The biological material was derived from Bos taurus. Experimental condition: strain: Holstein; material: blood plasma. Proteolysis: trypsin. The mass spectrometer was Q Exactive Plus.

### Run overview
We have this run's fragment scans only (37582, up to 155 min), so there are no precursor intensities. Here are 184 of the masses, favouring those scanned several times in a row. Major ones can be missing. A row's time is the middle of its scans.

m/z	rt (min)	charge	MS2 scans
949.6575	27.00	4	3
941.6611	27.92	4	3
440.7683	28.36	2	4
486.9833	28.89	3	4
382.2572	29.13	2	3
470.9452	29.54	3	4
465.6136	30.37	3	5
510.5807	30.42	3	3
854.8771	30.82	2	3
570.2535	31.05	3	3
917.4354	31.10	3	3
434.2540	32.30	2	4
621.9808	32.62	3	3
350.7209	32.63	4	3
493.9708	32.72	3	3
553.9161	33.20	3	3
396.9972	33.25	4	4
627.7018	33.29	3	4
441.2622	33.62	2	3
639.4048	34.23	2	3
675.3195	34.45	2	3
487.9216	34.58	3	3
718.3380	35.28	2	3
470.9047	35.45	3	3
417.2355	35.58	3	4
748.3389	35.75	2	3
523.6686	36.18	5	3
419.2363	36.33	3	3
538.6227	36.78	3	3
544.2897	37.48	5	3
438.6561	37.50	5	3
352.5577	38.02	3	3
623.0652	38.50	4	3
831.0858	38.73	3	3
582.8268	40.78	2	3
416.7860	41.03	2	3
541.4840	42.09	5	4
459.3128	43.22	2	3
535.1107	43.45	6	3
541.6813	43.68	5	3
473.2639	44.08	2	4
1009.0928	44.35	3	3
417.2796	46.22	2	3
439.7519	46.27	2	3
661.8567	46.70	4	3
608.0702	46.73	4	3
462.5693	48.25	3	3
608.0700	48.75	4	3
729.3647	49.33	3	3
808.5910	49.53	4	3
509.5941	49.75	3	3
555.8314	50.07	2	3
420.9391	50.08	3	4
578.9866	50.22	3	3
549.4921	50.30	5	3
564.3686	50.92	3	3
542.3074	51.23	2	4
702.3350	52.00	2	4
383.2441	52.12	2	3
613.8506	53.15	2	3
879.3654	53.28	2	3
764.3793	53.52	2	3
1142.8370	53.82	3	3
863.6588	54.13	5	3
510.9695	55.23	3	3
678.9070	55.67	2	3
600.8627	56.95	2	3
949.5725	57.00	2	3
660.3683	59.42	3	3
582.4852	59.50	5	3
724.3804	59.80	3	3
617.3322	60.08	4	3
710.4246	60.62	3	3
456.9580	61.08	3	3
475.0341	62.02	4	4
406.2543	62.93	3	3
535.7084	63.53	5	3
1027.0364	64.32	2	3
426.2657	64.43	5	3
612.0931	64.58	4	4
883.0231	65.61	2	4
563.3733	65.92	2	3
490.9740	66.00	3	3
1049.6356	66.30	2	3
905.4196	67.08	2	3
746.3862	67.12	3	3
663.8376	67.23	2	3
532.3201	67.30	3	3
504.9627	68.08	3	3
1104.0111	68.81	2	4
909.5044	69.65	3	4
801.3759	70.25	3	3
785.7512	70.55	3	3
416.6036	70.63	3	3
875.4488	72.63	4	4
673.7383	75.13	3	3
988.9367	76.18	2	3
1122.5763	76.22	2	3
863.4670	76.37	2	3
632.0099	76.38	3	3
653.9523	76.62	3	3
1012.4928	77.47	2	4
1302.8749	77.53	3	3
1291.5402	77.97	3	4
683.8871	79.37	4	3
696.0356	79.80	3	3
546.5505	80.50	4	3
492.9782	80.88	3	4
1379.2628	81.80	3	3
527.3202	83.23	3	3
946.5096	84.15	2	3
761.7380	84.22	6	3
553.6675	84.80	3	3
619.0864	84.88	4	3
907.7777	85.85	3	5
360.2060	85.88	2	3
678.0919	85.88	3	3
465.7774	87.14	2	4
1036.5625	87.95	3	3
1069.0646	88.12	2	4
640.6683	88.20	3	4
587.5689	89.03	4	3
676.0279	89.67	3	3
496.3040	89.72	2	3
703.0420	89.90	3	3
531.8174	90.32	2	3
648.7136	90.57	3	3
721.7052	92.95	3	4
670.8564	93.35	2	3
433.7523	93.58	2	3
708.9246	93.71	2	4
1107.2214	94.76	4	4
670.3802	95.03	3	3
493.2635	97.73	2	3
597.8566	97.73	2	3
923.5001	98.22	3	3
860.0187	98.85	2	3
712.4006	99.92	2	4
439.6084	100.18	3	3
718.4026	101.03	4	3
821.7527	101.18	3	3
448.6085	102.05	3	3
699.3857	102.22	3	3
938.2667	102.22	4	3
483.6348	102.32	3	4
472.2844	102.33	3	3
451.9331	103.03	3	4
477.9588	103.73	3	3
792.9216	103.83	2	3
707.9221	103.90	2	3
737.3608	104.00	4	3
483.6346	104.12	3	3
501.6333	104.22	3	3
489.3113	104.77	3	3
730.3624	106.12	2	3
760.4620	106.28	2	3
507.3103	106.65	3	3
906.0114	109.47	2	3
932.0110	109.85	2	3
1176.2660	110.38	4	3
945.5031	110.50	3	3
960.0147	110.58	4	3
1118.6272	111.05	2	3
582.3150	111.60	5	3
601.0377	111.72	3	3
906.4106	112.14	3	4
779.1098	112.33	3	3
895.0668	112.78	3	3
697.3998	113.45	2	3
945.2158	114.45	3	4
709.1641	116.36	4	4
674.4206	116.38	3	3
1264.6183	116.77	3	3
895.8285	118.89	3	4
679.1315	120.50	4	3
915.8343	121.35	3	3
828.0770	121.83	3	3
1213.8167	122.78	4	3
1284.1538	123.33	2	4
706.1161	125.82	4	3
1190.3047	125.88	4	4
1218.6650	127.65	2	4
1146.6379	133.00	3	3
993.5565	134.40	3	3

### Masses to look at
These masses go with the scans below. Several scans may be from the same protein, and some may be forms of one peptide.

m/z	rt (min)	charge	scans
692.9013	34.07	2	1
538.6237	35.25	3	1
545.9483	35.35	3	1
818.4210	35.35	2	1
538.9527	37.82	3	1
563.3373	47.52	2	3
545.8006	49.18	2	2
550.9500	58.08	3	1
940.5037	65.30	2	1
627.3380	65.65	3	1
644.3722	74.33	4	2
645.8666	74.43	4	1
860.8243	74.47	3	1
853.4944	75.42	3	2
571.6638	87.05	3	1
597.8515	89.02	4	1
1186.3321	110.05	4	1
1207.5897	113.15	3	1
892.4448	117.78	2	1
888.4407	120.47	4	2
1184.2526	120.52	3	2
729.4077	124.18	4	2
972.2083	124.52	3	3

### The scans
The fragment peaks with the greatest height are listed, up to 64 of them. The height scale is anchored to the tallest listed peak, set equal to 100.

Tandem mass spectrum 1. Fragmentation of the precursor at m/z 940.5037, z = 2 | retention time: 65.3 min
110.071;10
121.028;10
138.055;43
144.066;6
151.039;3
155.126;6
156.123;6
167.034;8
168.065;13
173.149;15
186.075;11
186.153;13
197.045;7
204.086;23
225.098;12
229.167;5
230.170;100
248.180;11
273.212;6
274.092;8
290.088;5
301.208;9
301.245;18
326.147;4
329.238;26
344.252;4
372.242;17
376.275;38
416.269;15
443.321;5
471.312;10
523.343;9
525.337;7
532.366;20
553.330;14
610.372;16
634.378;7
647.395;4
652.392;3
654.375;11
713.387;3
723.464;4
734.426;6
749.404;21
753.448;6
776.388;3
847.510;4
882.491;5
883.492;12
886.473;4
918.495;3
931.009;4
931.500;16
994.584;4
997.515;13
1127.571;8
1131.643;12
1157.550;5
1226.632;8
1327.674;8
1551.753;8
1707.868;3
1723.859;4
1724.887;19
Putative IDs: {"(tmt)-VSHTVEDC(cam)LSFK(tmt)": 0.99}
From: Complement C3 (C3, Q2UVX4)
Annotation:
- immonium H, 110.071
- cleaved tag, 230.170
- a_1+, 301.245
- int. SHT, 326.147
- b_1+, 329.238
- y_1+, 376.275
- b_2+, 416.269
- y_2+, 523.343
- a_3+, 525.337
- b_3+, 553.330
- y_3+, 610.372
- b_4+, 654.375
- y_4+, 723.464
- b_5+, 753.448
- y_11++, 776.388
- b_6+, 882.491
- y_5+, 883.492
- parent-H2O++, 931.500
- b_7+, 997.515
- y_7+, 1127.571
- b_8+, 1157.550
- y_8+, 1226.632
- y_9+, 1327.674
- y_11+, 1551.753

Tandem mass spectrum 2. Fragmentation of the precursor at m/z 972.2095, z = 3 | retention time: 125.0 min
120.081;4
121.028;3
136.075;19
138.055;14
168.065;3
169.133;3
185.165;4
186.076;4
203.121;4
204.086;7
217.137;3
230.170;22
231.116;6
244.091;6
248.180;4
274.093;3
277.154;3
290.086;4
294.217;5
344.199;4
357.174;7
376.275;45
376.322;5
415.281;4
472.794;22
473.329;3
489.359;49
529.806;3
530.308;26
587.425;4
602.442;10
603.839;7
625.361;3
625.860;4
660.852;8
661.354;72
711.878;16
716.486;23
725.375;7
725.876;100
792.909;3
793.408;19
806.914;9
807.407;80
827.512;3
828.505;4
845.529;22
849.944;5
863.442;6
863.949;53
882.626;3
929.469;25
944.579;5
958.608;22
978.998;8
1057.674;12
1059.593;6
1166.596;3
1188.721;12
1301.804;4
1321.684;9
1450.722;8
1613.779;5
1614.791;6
Putative IDs: {"(tmt)-K(tmt)LEDDFDEYIMVIENIIK(tmt)": 0.99}
From: Complement C3 (C3, Q2UVX4)
Annotation:
- immonium F, 120.081
- immonium Y, 136.075
- int. MV-CO, 203.121
- cleaved tag, 230.170
- int. MV, 231.116
- int. EN, 244.091
- int. YI, 277.154
- b_1++, 294.217
- int. IMV, 344.199
- int. IEN, 357.174
- y_1+, 376.275
- b_3++, 415.281
- b_4++, 472.794
- y_2+, 489.359
- b_5++, 530.308
- b_1+, 587.425
- y_3+, 602.442
- b_6++, 603.839
- b_7++, 661.354
- y_4+, 716.486
- b_8++, 725.876
- b_9++, 807.407
- y_5-H2O+, 827.512
- y_5-NH3+, 828.505
- y_5+, 845.529
- b_10++, 863.949
- b_11++, 929.469
- b_4+, 944.579
- y_6+, 958.608
- b_12++, 978.998
- y_7+, 1057.674
- y_8+, 1188.721
- y_9+, 1301.804

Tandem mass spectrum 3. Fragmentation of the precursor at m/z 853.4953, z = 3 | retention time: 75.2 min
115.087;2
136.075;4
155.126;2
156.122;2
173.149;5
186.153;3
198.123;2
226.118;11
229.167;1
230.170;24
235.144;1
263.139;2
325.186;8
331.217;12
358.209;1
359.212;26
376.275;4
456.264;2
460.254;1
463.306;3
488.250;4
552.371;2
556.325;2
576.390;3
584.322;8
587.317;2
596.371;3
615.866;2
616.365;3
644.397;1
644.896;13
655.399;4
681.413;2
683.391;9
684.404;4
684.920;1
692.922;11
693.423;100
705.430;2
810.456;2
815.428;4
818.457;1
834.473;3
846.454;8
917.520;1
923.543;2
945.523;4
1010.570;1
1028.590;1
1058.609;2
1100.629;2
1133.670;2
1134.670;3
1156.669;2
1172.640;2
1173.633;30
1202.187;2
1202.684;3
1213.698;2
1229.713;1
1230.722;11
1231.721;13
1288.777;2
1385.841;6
Putative IDs: {"(tmt)-EPQVYVLDPPK(tmt)EELSK(tmt)": 0.99}
From: Ig-like domain-containing protein (A0AAA9T0J6)
Annotation:
- immonium Y, 136.075
- int. PQ-CO, 198.123
- int. PQ, 226.118
- cleaved tag, 230.170
- int. VY-CO, 235.144
- int. VY, 263.139
- int. PQV, 325.186
- a_1+, 331.217
- b_1+, 359.212
- y_1+, 376.275
- b_2+, 456.264
- y_2+, 463.306
- int. PQVY, 488.250
- int. PPK(tmt), 552.371
- a_3+, 556.325
- y_3+, 576.390
- b_3+, 584.322
- int. PQVYV, 587.317
- y_6++, 596.371
- y_7++, 644.896
- a_4+, 655.399
- int. PPK(tmt)E, 681.413
- b_4+, 683.391
- y_8++, 693.423
- y_4+, 705.430
- int. PPK(tmt)EE, 810.456
- a_5+, 818.457
- y_5+, 834.473
- b_5+, 846.454
- int. PPK(tmt)EEL, 923.543
- b_6+, 945.523
- b_7+, 1058.609
- y_15++, 1100.629
- b_8+, 1173.633
- y_7+, 1288.777
- y_8+, 1385.841

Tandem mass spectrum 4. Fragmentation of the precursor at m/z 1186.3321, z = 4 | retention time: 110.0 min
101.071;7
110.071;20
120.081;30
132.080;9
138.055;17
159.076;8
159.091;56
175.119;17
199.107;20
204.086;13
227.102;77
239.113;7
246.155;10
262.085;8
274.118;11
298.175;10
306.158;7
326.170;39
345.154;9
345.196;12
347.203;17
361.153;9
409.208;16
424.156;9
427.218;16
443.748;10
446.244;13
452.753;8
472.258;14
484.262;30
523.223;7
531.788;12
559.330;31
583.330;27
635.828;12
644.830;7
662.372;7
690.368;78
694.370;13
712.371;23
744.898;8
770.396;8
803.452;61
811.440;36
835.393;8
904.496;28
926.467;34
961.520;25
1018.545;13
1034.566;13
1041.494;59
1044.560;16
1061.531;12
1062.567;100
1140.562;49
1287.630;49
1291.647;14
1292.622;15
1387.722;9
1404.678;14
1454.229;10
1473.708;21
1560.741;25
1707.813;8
Putative IDs: {"(tmt)-DTLMITGTPEVTC(cam)VVVNVGHDNPEVQFSWFVDDVEVHTAR": 0.99}
From: Ig-like domain-containing protein (A0AAA9T0J6)
Annotation:
- immonium Q, 101.071
- immonium H, 110.071
- immonium F, 120.081
- int. TG, 159.076
- immonium W, 159.091
- y_1+, 175.119
- int. TP, 199.107
- int. PE, 227.102
- int. HT, 239.113
- y_2+, 246.155
- int. TC(cam), 262.085
- int. SW, 274.118
- int. PEV, 326.170
- b_1+, 345.196
- y_3+, 347.203
- int. VTC(cam), 361.153
- int. GHDN, 424.156
- int. TPEV, 427.218
- b_2+, 446.244
- y_4+, 484.262
- b_3+, 559.330
- y_5+, 583.330
- a_4+, 662.372
- b_4+, 690.368
- y_6+, 712.371
- b_5+, 803.452
- y_7+, 811.440
- b_6+, 904.496
- y_8+, 926.467
- b_7+, 961.520
- a_8+, 1034.566
- y_9+, 1041.494
- b_8-H2O+, 1044.560
- b_8+, 1062.567
- y_10+, 1140.562
- y_11+, 1287.630
- b_22++, 1291.647
- b_11+, 1387.722
- b_24++, 1404.678
- b_25++, 1454.229
- y_12+, 1473.708
- y_13+, 1560.741
- y_14+, 1707.813

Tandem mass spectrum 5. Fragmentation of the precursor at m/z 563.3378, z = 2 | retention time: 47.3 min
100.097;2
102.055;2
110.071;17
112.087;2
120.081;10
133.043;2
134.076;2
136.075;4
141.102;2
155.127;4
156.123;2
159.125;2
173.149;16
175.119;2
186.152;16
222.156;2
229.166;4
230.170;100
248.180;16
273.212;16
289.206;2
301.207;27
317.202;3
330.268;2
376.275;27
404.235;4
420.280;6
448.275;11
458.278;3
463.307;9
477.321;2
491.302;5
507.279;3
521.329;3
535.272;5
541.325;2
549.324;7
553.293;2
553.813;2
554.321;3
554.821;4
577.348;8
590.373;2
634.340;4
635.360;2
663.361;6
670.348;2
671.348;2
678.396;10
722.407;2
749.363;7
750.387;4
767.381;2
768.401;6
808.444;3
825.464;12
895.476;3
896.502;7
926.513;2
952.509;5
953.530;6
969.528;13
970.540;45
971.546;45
Putative IDs: {"(tmt)-AFASGSK(tmt)": 0.90}
From: Zinc finger protein 345 (ZNF345, Q3SYV7)
Annotation:
- immonium F, 120.081
- cleaved tag, 230.170
- a_1+, 273.212
- b_1+, 301.207
- y_1+, 376.275
- y_6-H2O++, 404.235
- a_2+, 420.280
- b_2+, 448.275
- y_2+, 463.307
- parent-NH3++, 554.821
- b_5+, 663.361
- y_5+, 678.396
- y_6-NH3+, 808.444
- y_6+, 825.464

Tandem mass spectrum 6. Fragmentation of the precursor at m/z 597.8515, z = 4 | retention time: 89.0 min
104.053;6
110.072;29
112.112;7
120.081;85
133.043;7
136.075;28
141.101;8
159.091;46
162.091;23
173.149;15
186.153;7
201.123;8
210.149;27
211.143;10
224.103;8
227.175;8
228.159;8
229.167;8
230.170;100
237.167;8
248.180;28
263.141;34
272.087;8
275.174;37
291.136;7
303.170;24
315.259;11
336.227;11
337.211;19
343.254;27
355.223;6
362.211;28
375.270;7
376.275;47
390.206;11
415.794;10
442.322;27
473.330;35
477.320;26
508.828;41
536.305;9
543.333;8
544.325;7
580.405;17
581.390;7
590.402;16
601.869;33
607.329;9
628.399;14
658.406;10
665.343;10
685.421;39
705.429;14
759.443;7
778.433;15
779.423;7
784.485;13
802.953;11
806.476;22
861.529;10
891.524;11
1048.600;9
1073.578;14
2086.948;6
Putative IDs: {"(tmt)-LVWGVSSDLWGEK(tmt)PK(tmt)": 0.99}
From: Complement C3 (C3, Q2UVX4)
Annotation:
- immonium W, 159.091
- cleaved tag, 230.170
- y_2++, 237.167
- a_1+, 315.259
- b_1+, 343.254
- y_1+, 376.275
- y_3++, 415.794
- b_2+, 442.322
- y_2+, 473.330
- y_5++, 508.828
- int. GEK(tmt), 544.325
- y_6++, 601.869
- b_3+, 628.399
- y_7++, 658.406
- b_4+, 685.421
- y_9++, 759.443
- b_5+, 784.485
- y_10++, 802.953
- b_8+, 1073.578

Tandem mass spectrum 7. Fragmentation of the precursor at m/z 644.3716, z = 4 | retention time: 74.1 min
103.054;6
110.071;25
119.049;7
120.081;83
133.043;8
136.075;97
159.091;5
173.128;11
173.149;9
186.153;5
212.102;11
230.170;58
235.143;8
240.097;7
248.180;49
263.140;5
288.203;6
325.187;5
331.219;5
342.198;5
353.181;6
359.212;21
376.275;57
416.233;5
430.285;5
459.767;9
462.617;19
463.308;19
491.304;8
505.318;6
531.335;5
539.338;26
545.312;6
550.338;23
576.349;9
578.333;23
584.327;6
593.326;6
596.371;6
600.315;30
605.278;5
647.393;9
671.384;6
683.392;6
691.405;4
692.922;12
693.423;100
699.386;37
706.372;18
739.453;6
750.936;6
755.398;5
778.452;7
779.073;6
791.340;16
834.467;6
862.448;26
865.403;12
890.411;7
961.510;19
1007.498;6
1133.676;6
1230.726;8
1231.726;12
Against scan 3, this peptide measures about 15.99 Da heavier. The peaks in common include that scan's b_1+, y_1+, y_2+, y_6++ and y_8++. Shifted by that mass: scan 3's b_3+ to 600.315, b_4+ to 699.386, b_5+ to 862.448, b_6+ to 961.510.
Putative IDs: {"(tmt)-EP(ox)QVYVLDPPK(tmt)EELSK(tmt)": 0.75, "anything else": 0.25}
From: Ig-like domain-containing protein (A0AAA9T0J6), if the peptide is right
Annotation:
- immonium Y, 136.075
- cleaved tag, 230.170
- int. VY-CO, 235.143
- int. VY, 263.140
- a_1+, 331.219
- b_1+, 359.212
- y_1+, 376.275
- y_8+++, 462.617
- y_2+, 463.308
- y_6++, 596.371
- b_3+, 600.315
- y_8++, 693.423
- b_4+, 699.386
- y_9++, 750.936
- b_5+, 862.448
- b_6+, 961.510

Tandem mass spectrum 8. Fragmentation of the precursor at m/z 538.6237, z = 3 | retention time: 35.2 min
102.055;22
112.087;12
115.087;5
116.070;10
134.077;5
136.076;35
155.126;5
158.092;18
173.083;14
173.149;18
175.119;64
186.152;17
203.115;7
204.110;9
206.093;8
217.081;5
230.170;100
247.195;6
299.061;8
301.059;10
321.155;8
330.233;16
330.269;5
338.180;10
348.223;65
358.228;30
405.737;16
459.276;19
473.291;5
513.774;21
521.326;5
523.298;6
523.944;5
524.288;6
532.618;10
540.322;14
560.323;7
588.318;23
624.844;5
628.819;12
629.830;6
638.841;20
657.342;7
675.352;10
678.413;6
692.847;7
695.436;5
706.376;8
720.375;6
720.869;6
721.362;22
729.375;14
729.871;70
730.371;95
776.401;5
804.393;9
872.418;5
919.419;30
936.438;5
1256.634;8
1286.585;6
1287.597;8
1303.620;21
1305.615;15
Putative IDs: {"(tmt)-QTESEDK(tmt)YR": 0.99}
From: Ig-like domain-containing protein (A0AAA9T0J6)
Annotation:
- immonium E, 102.055
- immonium R-NH3, 112.087
- immonium Y, 136.076
- y_1-NH3+, 158.092
- y_1+, 175.119
- int. ES, 217.081
- cleaved tag, 230.170
- y_2-NH3+, 321.155
- a_1+, 330.233
- y_2+, 338.180
- y_3++, 348.223
- b_1+, 358.228
- y_4++, 405.737
- b_2+, 459.276
- int. DK(tmt), 473.291
- y_6++, 513.774
- int. K(tmt)Y, 521.326
- parent-H2O+++, 532.618
- a_3+, 560.323
- b_3+, 588.318
- y_8++, 628.819
- b_7++, 638.841
- b_4-H2O+, 657.342
- b_4+, 675.352
- y_3-NH3+, 678.413
- y_3+, 695.436
- b_8++, 720.375
- a_5+, 776.401
- b_5+, 804.393
- b_6+, 919.419
- y_8+, 1256.634

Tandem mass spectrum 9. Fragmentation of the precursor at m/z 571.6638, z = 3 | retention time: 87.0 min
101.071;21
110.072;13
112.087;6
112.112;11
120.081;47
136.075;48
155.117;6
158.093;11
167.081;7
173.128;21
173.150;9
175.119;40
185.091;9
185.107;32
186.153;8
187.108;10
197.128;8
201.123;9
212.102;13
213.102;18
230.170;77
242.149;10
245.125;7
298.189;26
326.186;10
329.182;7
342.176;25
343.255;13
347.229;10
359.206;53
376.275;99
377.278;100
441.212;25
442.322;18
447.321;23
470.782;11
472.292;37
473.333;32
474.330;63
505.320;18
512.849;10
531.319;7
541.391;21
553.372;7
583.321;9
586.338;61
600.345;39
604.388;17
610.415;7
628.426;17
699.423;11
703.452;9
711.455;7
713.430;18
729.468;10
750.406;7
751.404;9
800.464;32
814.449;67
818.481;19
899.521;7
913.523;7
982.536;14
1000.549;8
Putative IDs: {"(tmt)-ELNLDVSIQLPSR": 0.98}
From: Complement C3 (C3, Q2UVX4)
Annotation:
- immonium Q, 101.071
- immonium R-NH3, 112.087
- y_1-NH3+, 158.093
- y_1+, 175.119
- cleaved tag, 230.170
- y_2-NH3+, 245.125
- int. SIQ, 329.182
- y_3-NH3+, 342.176
- b_2+, 472.292
- y_5-NH3+, 583.321
- b_3+, 586.338
- y_5+, 600.345
- b_4+, 699.423
- y_6+, 713.430
- y_7+, 800.464
- b_5+, 814.449
- y_8+, 899.521
- b_6+, 913.523
- b_7-H2O+, 982.536
- b_7+, 1000.549

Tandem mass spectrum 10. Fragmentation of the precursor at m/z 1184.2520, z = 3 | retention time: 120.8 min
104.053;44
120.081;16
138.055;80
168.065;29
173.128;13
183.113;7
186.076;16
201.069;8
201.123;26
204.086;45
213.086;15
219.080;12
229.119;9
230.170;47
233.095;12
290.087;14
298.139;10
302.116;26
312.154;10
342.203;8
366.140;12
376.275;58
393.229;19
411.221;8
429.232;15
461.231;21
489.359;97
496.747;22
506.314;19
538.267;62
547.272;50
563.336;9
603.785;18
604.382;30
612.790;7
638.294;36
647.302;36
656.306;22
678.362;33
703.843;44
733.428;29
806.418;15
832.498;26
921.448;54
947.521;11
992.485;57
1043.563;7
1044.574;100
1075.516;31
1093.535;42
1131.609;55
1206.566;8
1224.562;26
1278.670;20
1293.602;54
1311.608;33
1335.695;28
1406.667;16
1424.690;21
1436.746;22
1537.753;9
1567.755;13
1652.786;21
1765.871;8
Putative IDs: {"(tmt)-YLGDQDATMSILDISMMTGFSPDVEDLK(tmt)": 0.99}
From: Complement C3 (C3, Q2UVX4)
Annotation:
- immonium M, 104.053
- immonium F, 120.081
- int. SI-CO, 173.128
- int. SI-H2O, 183.113
- int. MS-H2O, 201.069
- int. SI, 201.123
- int. PD, 213.086
- int. MS, 219.080
- int. LD, 229.119
- cleaved tag, 230.170
- int. TM, 233.095
- int. PDV, 312.154
- int. ILD, 342.203
- y_1+, 376.275
- b_1+, 393.229
- int. SILD, 429.232
- y_2+, 489.359
- b_2+, 506.314
- b_3+, 563.336
- y_3+, 604.382
- b_4+, 678.362
- y_4+, 733.428
- b_5+, 806.418
- y_5+, 832.498
- b_6+, 921.448
- y_6+, 947.521
- b_7+, 992.485
- y_7+, 1044.574
- b_8-H2O+, 1075.516
- b_8+, 1093.535
- y_8+, 1131.609
- b_9-H2O+, 1206.566
- b_9+, 1224.562
- y_9+, 1278.670
- b_10-H2O+, 1293.602
- b_10+, 1311.608
- y_10+, 1335.695
- b_11-H2O+, 1406.667
- b_11+, 1424.690
- y_11+, 1436.746
- b_12+, 1537.753
- b_13+, 1652.786
- b_14+, 1765.871

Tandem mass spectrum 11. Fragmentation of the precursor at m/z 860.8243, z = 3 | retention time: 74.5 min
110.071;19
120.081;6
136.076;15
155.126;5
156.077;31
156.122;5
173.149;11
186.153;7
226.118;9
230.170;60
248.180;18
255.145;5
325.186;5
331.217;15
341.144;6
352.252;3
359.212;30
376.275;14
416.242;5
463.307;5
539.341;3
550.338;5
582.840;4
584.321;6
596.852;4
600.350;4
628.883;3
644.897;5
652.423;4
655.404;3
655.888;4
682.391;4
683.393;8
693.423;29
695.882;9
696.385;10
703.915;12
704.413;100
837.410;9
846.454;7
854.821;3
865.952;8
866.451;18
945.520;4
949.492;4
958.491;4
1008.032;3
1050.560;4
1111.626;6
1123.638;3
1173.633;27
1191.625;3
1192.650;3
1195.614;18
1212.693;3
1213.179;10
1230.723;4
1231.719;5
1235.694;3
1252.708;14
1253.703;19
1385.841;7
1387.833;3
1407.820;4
Compared with scan 3, the neutral mass is about 21.99 Da heavier. The peaks in common include that scan's b_1+, b_3+, b_4+, b_5+, b_6+, b_8+, y_1+ and y_2+. Moved by the same mass, divided by the ion's charge: that scan's y_7++ to 655.888, y_8+ to 1407.820, y_8++ to 704.413, y_15++ to 1111.626.
Putative IDs: {"(tmt)-EPQVYVLDPPK(tmt)EELSK(tmt) with a sodium ion in place of a proton (+21.982 Da) (unlocalised)": 0.90}
From: Ig-like domain-containing protein (A0AAA9T0J6)
Annotation:
- immonium Y, 136.076
- cleaved tag, 230.170
- int. PQV, 325.186
- a_1+, 331.217
- b_1+, 359.212
- y_1+, 376.275
- y_2+, 463.307
- b_3+, 584.321
- y_7++, 655.888
- b_4+, 683.393
- y_8++, 704.413
- b_5+, 846.454
- parent-H2O+++, 854.821
- b_6+, 945.520
- y_15++, 1111.626
- b_8+, 1173.633
- y_8+, 1407.820

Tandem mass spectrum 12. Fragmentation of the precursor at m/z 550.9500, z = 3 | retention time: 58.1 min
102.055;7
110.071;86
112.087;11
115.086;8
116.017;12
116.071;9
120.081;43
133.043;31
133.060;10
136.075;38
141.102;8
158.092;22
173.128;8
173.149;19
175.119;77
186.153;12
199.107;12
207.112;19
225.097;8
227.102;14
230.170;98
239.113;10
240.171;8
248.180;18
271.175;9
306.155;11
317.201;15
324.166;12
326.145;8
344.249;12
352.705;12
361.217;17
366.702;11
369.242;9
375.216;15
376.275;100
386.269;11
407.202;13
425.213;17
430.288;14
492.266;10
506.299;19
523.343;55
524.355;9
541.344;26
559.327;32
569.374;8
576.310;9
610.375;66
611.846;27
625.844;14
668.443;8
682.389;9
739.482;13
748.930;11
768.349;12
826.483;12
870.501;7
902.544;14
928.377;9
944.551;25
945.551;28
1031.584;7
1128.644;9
Against scan 1, the neutral mass is about 229.16 Da lighter. Recurring here: scan 1's y_1+, y_2+ and y_3+. Moved by the same mass: that scan's b_3+ to 324.166, b_4+ to 425.213, b_7+ to 768.349, b_8+ to 928.377.
Putative IDs: {"VSHTVEDC(cam)LSFK(tmt)": 0.99}
From: Complement C3 (C3, Q2UVX4)
Annotation:
- immonium E, 102.055
- immonium H, 110.071
- immonium F, 120.081
- immonium C(cam), 133.043
- cleaved tag, 230.170
- b_3-H2O+, 306.155
- b_3+, 324.166
- int. SHT, 326.145
- y_1+, 376.275
- b_4-H2O+, 407.202
- b_4+, 425.213
- y_2+, 523.343
- y_3+, 610.375
- b_7+, 768.349
- b_8+, 928.377

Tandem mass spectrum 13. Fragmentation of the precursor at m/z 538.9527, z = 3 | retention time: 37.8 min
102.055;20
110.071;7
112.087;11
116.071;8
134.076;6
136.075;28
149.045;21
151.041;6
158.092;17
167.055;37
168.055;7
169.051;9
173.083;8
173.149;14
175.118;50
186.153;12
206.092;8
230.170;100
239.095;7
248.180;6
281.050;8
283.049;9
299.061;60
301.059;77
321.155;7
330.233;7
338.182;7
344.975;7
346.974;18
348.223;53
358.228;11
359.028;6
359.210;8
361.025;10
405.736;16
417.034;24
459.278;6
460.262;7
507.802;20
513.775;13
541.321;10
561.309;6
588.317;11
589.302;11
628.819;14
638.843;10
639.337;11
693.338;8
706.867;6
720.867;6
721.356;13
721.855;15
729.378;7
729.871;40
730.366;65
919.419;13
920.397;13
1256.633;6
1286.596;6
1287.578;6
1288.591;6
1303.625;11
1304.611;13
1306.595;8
Putative IDs: {"(tmt)-QTESEDK(tmt)YR at M+1": 0.50, "(tmt)-Q(deam)TESEDK(tmt)YR": 0.40}
From: Ig-like domain-containing protein (A0AAA9T0J6)
Annotation (top candidate):
- immonium E, 102.055
- immonium R-NH3, 112.087
- immonium Y, 136.075
- y_1-NH3+, 158.092
- y_1+, 175.118
- cleaved tag, 230.170
- y_2-NH3+, 321.155
- a_1+, 330.233
- y_2+, 338.182
- y_3++, 348.223
- b_1+, 358.228
- y_4++, 405.736
- b_2+, 459.278
- y_6++, 513.775
- b_3+, 588.317
- y_8++, 628.819
- b_7++, 638.843
- b_6+, 919.419
- y_8+, 1256.633

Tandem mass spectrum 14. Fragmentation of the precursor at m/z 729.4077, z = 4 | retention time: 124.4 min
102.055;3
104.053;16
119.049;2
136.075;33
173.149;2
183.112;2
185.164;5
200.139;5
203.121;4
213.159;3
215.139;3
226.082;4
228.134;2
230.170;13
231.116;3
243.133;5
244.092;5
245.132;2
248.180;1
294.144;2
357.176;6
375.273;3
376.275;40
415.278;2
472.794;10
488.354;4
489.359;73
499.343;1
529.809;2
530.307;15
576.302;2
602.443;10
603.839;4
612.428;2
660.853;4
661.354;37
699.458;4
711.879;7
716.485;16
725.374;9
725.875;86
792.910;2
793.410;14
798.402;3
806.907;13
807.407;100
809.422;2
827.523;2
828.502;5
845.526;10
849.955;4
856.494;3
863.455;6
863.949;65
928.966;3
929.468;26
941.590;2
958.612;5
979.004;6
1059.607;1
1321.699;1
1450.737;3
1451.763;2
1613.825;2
Same neutral mass as scan 2, in a different charge state. Recurring here: that scan's b_11++, b_12++, y_1+, y_2+, y_3+, y_4+, y_5+ and y_6+.
Putative IDs: {"(tmt)-K(tmt)LEDDFDEYIMVIENIIK(tmt)": 0.99}
From: Complement C3 (C3, Q2UVX4)
Annotation:
- immonium E, 102.055
- immonium M, 104.053
- immonium Y, 136.075
- int. VI-CO, 185.164
- int. NI-CO, 200.139
- int. MV-CO, 203.121
- int. VI, 213.159
- int. LE-CO, 215.139
- int. EN-H2O, 226.082
- int. NI, 228.134
- cleaved tag, 230.170
- int. MV, 231.116
- int. LE, 243.133
- int. EN, 244.092
- int. IM, 245.132
- int. IEN, 357.176
- y_1+, 376.275
- b_3++, 415.278
- b_4++, 472.794
- y_2+, 489.359
- b_5++, 530.307
- y_3+, 602.443
- b_6++, 603.839
- b_7++, 661.354
- y_4-NH3+, 699.458
- y_4+, 716.485
- b_8++, 725.875
- b_9-H2O++, 798.402
- b_9++, 807.407
- y_5-H2O+, 827.523
- y_5-NH3+, 828.502
- y_5+, 845.526
- b_10++, 863.949
- b_11++, 929.468
- y_6-NH3+, 941.590
- y_6+, 958.612
- b_12++, 979.004
- b_5+, 1059.607
- b_7+, 1321.699
- b_8+, 1450.737

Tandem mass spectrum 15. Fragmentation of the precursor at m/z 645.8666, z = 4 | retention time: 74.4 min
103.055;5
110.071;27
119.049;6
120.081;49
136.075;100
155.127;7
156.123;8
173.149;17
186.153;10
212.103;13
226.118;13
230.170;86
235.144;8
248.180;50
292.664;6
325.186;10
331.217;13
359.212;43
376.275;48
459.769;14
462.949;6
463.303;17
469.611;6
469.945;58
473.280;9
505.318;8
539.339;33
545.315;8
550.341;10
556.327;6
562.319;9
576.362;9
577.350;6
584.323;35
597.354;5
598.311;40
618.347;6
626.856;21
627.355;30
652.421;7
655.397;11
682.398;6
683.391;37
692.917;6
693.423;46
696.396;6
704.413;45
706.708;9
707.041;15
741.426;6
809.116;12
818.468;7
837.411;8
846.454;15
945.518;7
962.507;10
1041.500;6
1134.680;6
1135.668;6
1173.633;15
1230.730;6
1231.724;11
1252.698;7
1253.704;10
Putative IDs: no confident match

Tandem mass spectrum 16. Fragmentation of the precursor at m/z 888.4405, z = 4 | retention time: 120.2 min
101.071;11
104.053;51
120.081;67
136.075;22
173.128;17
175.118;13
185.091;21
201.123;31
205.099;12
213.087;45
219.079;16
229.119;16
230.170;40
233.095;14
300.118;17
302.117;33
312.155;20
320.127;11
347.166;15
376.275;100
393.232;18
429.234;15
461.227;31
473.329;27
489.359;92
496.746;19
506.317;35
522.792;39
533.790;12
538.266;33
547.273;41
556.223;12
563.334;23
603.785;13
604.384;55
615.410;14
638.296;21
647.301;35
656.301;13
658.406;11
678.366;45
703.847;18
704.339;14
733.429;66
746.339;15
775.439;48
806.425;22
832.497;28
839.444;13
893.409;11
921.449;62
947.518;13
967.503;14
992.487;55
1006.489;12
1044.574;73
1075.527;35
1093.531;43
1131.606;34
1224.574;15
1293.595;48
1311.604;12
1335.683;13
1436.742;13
Same neutral mass as scan 10, at another charge. Recurring here: scan 10's y_2+, y_3+, y_4+, y_5+, y_6+, y_7+, y_8+ and y_11+.
Putative IDs: {"(tmt)-YLGDQDATMSILDISMMTGFSPDVEDLK(tmt)": 0.99}
From: Complement C3 (C3, Q2UVX4)
Annotation:
- immonium Q, 101.071
- immonium M, 104.053
- immonium F, 120.081
- immonium Y, 136.075
- int. SI-CO, 173.128
- int. SP, 185.091
- int. SI, 201.123
- int. TM-CO, 205.099
- int. PD, 213.087
- int. MS, 219.079
- int. LD, 229.119
- cleaved tag, 230.170
- int. TM, 233.095
- int. SPD, 300.118
- int. TMS-H2O, 302.117
- int. PDV, 312.155
- int. TMS, 320.127
- y_1+, 376.275
- b_1+, 393.232
- int. SILD, 429.234
- y_2+, 489.359
- b_2+, 506.317
- y_7++, 522.792
- int. PDVED, 556.223
- b_3+, 563.334
- y_3+, 604.384
- b_4+, 678.366
- y_4+, 733.429
- b_5+, 806.425
- y_5+, 832.497
- b_6+, 921.449
- y_6+, 947.518
- b_7+, 992.487
- y_7+, 1044.574
- b_8-H2O+, 1075.527
- b_8+, 1093.531
- y_8+, 1131.606
- b_9+, 1224.574
- b_10-H2O+, 1293.595
- b_10+, 1311.604
- y_11+, 1436.742
Further peaks fit a co-eluting peptide: (tmt)-FLYGEQVDGTAFVIFGVQDGDR, charge 3, m/z 888.12; its peaks: y_1+ 175.118, y_3+ 347.166, y_7+ 746.339, b_5+ 839.444, y_8+ 893.409, b_6+ 967.503, y_9+ 1006.489

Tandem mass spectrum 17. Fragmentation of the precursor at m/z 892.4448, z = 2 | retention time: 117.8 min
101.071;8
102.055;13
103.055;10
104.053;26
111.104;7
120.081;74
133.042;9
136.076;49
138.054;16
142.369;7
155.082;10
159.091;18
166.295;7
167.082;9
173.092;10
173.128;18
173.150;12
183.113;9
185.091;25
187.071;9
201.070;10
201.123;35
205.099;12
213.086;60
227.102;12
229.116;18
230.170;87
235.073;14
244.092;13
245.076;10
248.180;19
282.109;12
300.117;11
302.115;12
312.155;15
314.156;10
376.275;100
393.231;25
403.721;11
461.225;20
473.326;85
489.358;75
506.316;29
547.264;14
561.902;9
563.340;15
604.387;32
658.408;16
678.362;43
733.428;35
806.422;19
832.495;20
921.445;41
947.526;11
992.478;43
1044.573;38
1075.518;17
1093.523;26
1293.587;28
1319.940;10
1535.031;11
Against scan 16, this peptide measures about 1766.86 Da lighter. Shared peaks include scan 16's b_1+, b_2+, b_3+, b_4+, b_5+, b_6+, b_7+ and b_8+.
Putative IDs: {"(tmt)-YLGDQDATMSILDI": 0.90}
From: Complement C3 (C3, Q2UVX4)
Annotation:
- immonium Q, 101.071
- immonium M, 104.053
- immonium Y, 136.076
- y_2-H2O+, 229.116
- cleaved tag, 230.170
- b_1+, 393.231
- b_2+, 506.316
- b_3+, 563.340
- b_4+, 678.362
- b_5+, 806.422
- b_6+, 921.445
- b_7+, 992.478
- b_8-H2O+, 1075.518
- b_8+, 1093.523
- b_10-H2O+, 1293.587

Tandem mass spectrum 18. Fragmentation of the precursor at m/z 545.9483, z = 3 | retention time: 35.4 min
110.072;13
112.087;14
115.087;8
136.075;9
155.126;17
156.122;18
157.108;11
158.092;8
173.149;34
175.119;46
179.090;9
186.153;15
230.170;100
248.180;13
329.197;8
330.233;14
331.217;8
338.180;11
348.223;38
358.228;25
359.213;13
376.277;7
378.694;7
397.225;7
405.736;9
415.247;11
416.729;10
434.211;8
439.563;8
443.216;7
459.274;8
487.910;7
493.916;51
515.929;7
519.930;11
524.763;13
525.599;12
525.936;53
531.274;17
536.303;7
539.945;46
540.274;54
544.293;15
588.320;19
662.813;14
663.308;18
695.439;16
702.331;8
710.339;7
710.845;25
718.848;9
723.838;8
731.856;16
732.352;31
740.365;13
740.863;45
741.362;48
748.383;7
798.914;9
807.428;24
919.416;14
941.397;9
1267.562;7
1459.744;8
Against scan 8, the neutral mass is about 21.97 Da heavier. Shared peaks include scan 8's b_1+, b_2+, b_3+, y_1+, y_2+, y_3+ and y_3++. Moved by the same mass, divided by the ion's charge: scan 8's b_6+ to 941.397, y_4++ to 416.729, y_6++ to 524.763.
Putative IDs: {"(tmt)-QTESEDK(tmt)YR with a sodium ion in place of a proton (+21.982 Da) (unlocalised)": 0.90}
From: Ig-like domain-containing protein (A0AAA9T0J6)
Annotation:
- immonium R-NH3, 112.087
- immonium Y, 136.075
- y_1-H2O+, 157.108
- y_1-NH3+, 158.092
- y_1+, 175.119
- cleaved tag, 230.170
- a_1+, 330.233
- y_2+, 338.180
- y_3++, 348.223
- b_1+, 358.228
- y_4++, 416.729
- b_2+, 459.274
- y_6++, 524.763
- parent-H2O+++, 539.945
- parent-NH3+++, 540.274
- b_3+, 588.320
- y_3+, 695.439
- b_6+, 941.397

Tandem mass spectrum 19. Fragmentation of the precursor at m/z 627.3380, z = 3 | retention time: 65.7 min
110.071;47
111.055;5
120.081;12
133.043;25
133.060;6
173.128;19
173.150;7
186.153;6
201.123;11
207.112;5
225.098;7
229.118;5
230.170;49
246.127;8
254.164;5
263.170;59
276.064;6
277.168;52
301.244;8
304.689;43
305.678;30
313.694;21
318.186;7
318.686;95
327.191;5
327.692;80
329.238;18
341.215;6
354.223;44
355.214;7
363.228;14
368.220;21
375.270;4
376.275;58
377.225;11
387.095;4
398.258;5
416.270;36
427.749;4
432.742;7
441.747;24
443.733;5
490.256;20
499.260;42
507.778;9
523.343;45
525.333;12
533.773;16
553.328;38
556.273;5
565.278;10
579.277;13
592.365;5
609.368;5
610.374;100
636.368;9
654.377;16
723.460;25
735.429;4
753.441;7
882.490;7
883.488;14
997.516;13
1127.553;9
Same neutral mass as scan 1, in a different charge state and at about the same time. Recurring here: scan 1's b_6+, b_7+, y_1+, y_2+, y_3+, y_4+, y_5+ and y_7+.
Putative IDs: {"(tmt)-VSHTVEDC(cam)LSFK(tmt)": 0.99}
From: Complement C3 (C3, Q2UVX4)
Annotation:
- immonium H, 110.071
- immonium F, 120.081
- immonium C(cam), 133.043
- int. TV-CO, 173.128
- int. TV, 201.123
- int. SH, 225.098
- int. VE, 229.118
- cleaved tag, 230.170
- int. DC(cam), 276.064
- b_3++, 277.168
- a_1+, 301.244
- b_4-H2O++, 318.686
- b_4++, 327.692
- b_1+, 329.238
- b_5-H2O++, 368.220
- y_1+, 376.275
- b_5++, 377.225
- b_2-H2O+, 398.258
- b_2+, 416.270
- b_6-H2O++, 432.742
- b_6++, 441.747
- b_7-H2O++, 490.256
- b_7++, 499.260
- y_2+, 523.343
- a_3+, 525.333
- b_3+, 553.328
- b_8++, 579.277
- y_3-H2O+, 592.365
- y_3+, 610.374
- b_4-H2O+, 636.368
- b_4+, 654.377
- y_4+, 723.460
- b_5-H2O+, 735.429
- b_5+, 753.441
- b_6+, 882.490
- y_5+, 883.488
- b_7+, 997.516
- y_7+, 1127.553

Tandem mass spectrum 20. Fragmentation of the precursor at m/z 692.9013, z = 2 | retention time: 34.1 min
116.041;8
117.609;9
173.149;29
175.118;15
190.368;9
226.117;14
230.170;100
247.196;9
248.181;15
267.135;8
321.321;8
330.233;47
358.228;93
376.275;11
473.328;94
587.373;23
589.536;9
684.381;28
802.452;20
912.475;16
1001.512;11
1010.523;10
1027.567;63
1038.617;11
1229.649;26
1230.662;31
Putative IDs: {"(tmt)-QPQSQNPK(tmt)": 0.85, "anything else": 0.15}
From: Glycosylation-dependent cell adhesion molecule 1 (GLYCAM1, P80195)
Annotation:
- int. PQ, 226.117
- cleaved tag, 230.170
- a_1+, 330.233
- b_1+, 358.228
- y_1+, 376.275
- y_2+, 473.328
- y_3+, 587.373
- parent-NH3++, 684.381
- y_5+, 802.452
- b_6+, 912.475
- y_7+, 1027.567

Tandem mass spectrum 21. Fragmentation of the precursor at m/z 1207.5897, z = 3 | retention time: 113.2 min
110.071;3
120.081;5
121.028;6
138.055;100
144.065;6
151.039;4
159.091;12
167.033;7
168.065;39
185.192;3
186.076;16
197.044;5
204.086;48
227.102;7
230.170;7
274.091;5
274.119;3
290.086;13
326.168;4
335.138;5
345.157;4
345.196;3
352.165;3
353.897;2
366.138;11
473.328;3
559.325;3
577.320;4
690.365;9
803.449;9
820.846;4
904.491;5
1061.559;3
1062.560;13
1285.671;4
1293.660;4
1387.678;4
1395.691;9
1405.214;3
Relative to scan 4, the neutral mass is about 1121.55 Da lighter. The peaks in common include that scan's b_1+, b_3+, b_4+, b_5+, b_6+ and b_8+. Shifted by that mass: that scan's y_12+ to 352.165 (y_2+ here).
Putative IDs: {"(tmt)-DTLMITGTPEVTC(cam)VVVNVGHDNPEVQFSWF": 0.60, "anything else": 0.40}
From: Ig-like domain-containing protein (A0AAA9T0J6), if the peptide is right
Annotation:
- immonium H, 110.071
- immonium F, 120.081
- immonium W, 159.091
- cleaved tag, 230.170
- b_1+, 345.196
- y_2+, 352.165
- b_3+, 559.325
- b_4+, 690.365
- b_5+, 803.449
- b_6+, 904.491
- b_8+, 1062.560
- b_24-H2O++, 1395.691

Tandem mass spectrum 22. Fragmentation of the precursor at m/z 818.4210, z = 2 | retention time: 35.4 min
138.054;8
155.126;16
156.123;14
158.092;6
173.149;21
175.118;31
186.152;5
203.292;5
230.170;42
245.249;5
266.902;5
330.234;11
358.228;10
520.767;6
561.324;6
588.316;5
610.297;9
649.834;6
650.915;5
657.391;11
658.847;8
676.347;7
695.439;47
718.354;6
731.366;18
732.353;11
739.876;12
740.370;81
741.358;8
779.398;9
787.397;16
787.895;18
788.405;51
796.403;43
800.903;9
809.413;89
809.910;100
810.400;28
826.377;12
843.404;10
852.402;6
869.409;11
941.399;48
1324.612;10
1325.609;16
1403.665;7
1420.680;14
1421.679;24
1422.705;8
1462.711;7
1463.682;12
Same neutral mass as scan 18, at another charge and at about the same time. A modification may sit on another residue here, which would move the fragments between the two sites. The peaks in common include that scan's b_1+, b_6+, y_1+ and y_3+.
Putative IDs: {"(tmt)-QTESEDK(tmt)YR and a sodium ion in place of a proton (+21.982 Da), position not fixed by the fragments": 0.90}
From: Ig-like domain-containing protein (A0AAA9T0J6)
Annotation:
- y_1-NH3+, 158.092
- y_1+, 175.118
- cleaved tag, 230.170
- a_1+, 330.234
- b_1+, 358.228
- b_3+, 610.297
- b_7++, 649.834
- y_3+, 695.439
- b_8++, 731.366
- parent-H2O++, 809.413
- parent-NH3++, 809.910
- b_5+, 826.377
- b_6+, 941.399

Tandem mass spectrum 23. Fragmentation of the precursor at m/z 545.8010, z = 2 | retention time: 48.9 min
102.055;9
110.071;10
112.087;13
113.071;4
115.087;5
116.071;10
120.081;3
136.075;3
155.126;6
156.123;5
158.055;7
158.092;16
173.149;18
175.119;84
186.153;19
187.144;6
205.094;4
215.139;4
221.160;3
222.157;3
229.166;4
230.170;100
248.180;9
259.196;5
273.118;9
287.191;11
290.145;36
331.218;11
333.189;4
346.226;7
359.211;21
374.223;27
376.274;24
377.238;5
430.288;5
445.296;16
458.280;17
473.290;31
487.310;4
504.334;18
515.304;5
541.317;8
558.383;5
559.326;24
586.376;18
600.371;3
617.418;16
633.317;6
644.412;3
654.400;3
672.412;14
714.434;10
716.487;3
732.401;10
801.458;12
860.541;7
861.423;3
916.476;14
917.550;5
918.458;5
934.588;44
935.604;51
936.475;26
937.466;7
Putative IDs: {"(tmt)-EVTLEDR": 0.99}
From: Complement C3 (C3, Q2UVX4)
Annotation:
- immonium E, 102.055
- immonium R-NH3, 112.087
- y_1-NH3+, 158.092
- y_1+, 175.119
- cleaved tag, 230.170
- y_2-NH3+, 273.118
- y_2+, 290.145
- a_1+, 331.218
- b_1+, 359.211
- a_2+, 430.288
- b_2+, 458.280
- b_3-H2O+, 541.317
- b_3+, 559.326
- y_5+, 633.317
- a_4+, 644.412
- b_4-H2O+, 654.400
- b_4+, 672.412
- b_5+, 801.458
- b_6+, 916.476

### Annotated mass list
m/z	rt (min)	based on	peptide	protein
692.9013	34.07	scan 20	(tmt)-QPQSQNPK(tmt)	GLYCAM1
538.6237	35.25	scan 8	(tmt)-QTESEDK(tmt)YR	Ig-like domain-containing protein (A0AAA9T0J6)
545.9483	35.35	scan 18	(tmt)-QTESEDK(tmt)YR plus a sodium ion in place of a proton (+21.982 Da), site not determined	Ig-like domain-containing protein (A0AAA9T0J6)
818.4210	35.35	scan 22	(tmt)-QTESEDK(tmt)YR, carrying a sodium ion in place of a proton (+21.982 Da) at an undetermined site	Ig-like domain-containing protein (A0AAA9T0J6)
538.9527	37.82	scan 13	(tmt)-QTESEDK(tmt)YR at M+1 (uncertain)	Ig-like domain-containing protein (A0AAA9T0J6)
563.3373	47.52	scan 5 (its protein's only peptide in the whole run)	(tmt)-AFASGSK(tmt)	ZNF345 (rests on one peptide)
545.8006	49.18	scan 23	(tmt)-EVTLEDR	C3
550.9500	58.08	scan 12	VSHTVEDC(cam)LSFK(tmt)	C3
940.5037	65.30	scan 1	(tmt)-VSHTVEDC(cam)LSFK(tmt)	C3
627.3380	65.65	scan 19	(tmt)-VSHTVEDC(cam)LSFK(tmt)	C3
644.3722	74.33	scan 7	(tmt)-EP(ox)QVYVLDPPK(tmt)EELSK(tmt) (uncertain)	Ig-like domain-containing protein (A0AAA9T0J6), if the peptide is right
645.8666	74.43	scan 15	unlabelled	-
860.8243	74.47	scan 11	(tmt)-EPQVYVLDPPK(tmt)EELSK(tmt) plus a sodium ion in place of a proton (+21.982 Da), site not determined	Ig-like domain-containing protein (A0AAA9T0J6)
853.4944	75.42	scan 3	(tmt)-EPQVYVLDPPK(tmt)EELSK(tmt)	Ig-like domain-containing protein (A0AAA9T0J6)
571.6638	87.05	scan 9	(tmt)-ELNLDVSIQLPSR	C3
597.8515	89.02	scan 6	(tmt)-LVWGVSSDLWGEK(tmt)PK(tmt)	C3
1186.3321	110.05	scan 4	(tmt)-DTLMITGTPEVTC(cam)VVVNVGHDNPEVQFSWFVDDVEVHTAR	Ig-like domain-containing protein (A0AAA9T0J6)
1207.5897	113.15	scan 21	(tmt)-DTLMITGTPEVTC(cam)VVVNVGHDNPEVQFSWF (uncertain)	Ig-like domain-containing protein (A0AAA9T0J6), if the peptide is right
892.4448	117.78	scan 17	(tmt)-YLGDQDATMSILDI	C3
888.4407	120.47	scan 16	(tmt)-YLGDQDATMSILDISMMTGFSPDVEDLK(tmt)	C3
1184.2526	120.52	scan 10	(tmt)-YLGDQDATMSILDISMMTGFSPDVEDLK(tmt)	C3
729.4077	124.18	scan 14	(tmt)-K(tmt)LEDDFDEYIMVIENIIK(tmt)	C3
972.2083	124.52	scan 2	(tmt)-K(tmt)LEDDFDEYIMVIENIIK(tmt)	C3

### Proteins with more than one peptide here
- Scans 1, 2, 6, 9, 10, 12, 14, 16, 17, 19 and 23: 7 peptides of Complement C3 (C3, Q2UVX4). These scans cover residues 1290-1302, 1391-1418, 1449-1460, 1524-1530, 1551-1568 and 1601-1615 of its 1661 residues.
- Scans 3, 4, 8, 11, 13, 18 and 22: 3 peptides of Ig-like domain-containing protein (A0AAA9T0J6). These scans cover residues 94-133, 190-205 and 231-239 of its 364 residues. Scans 7 and 21 may belong here too.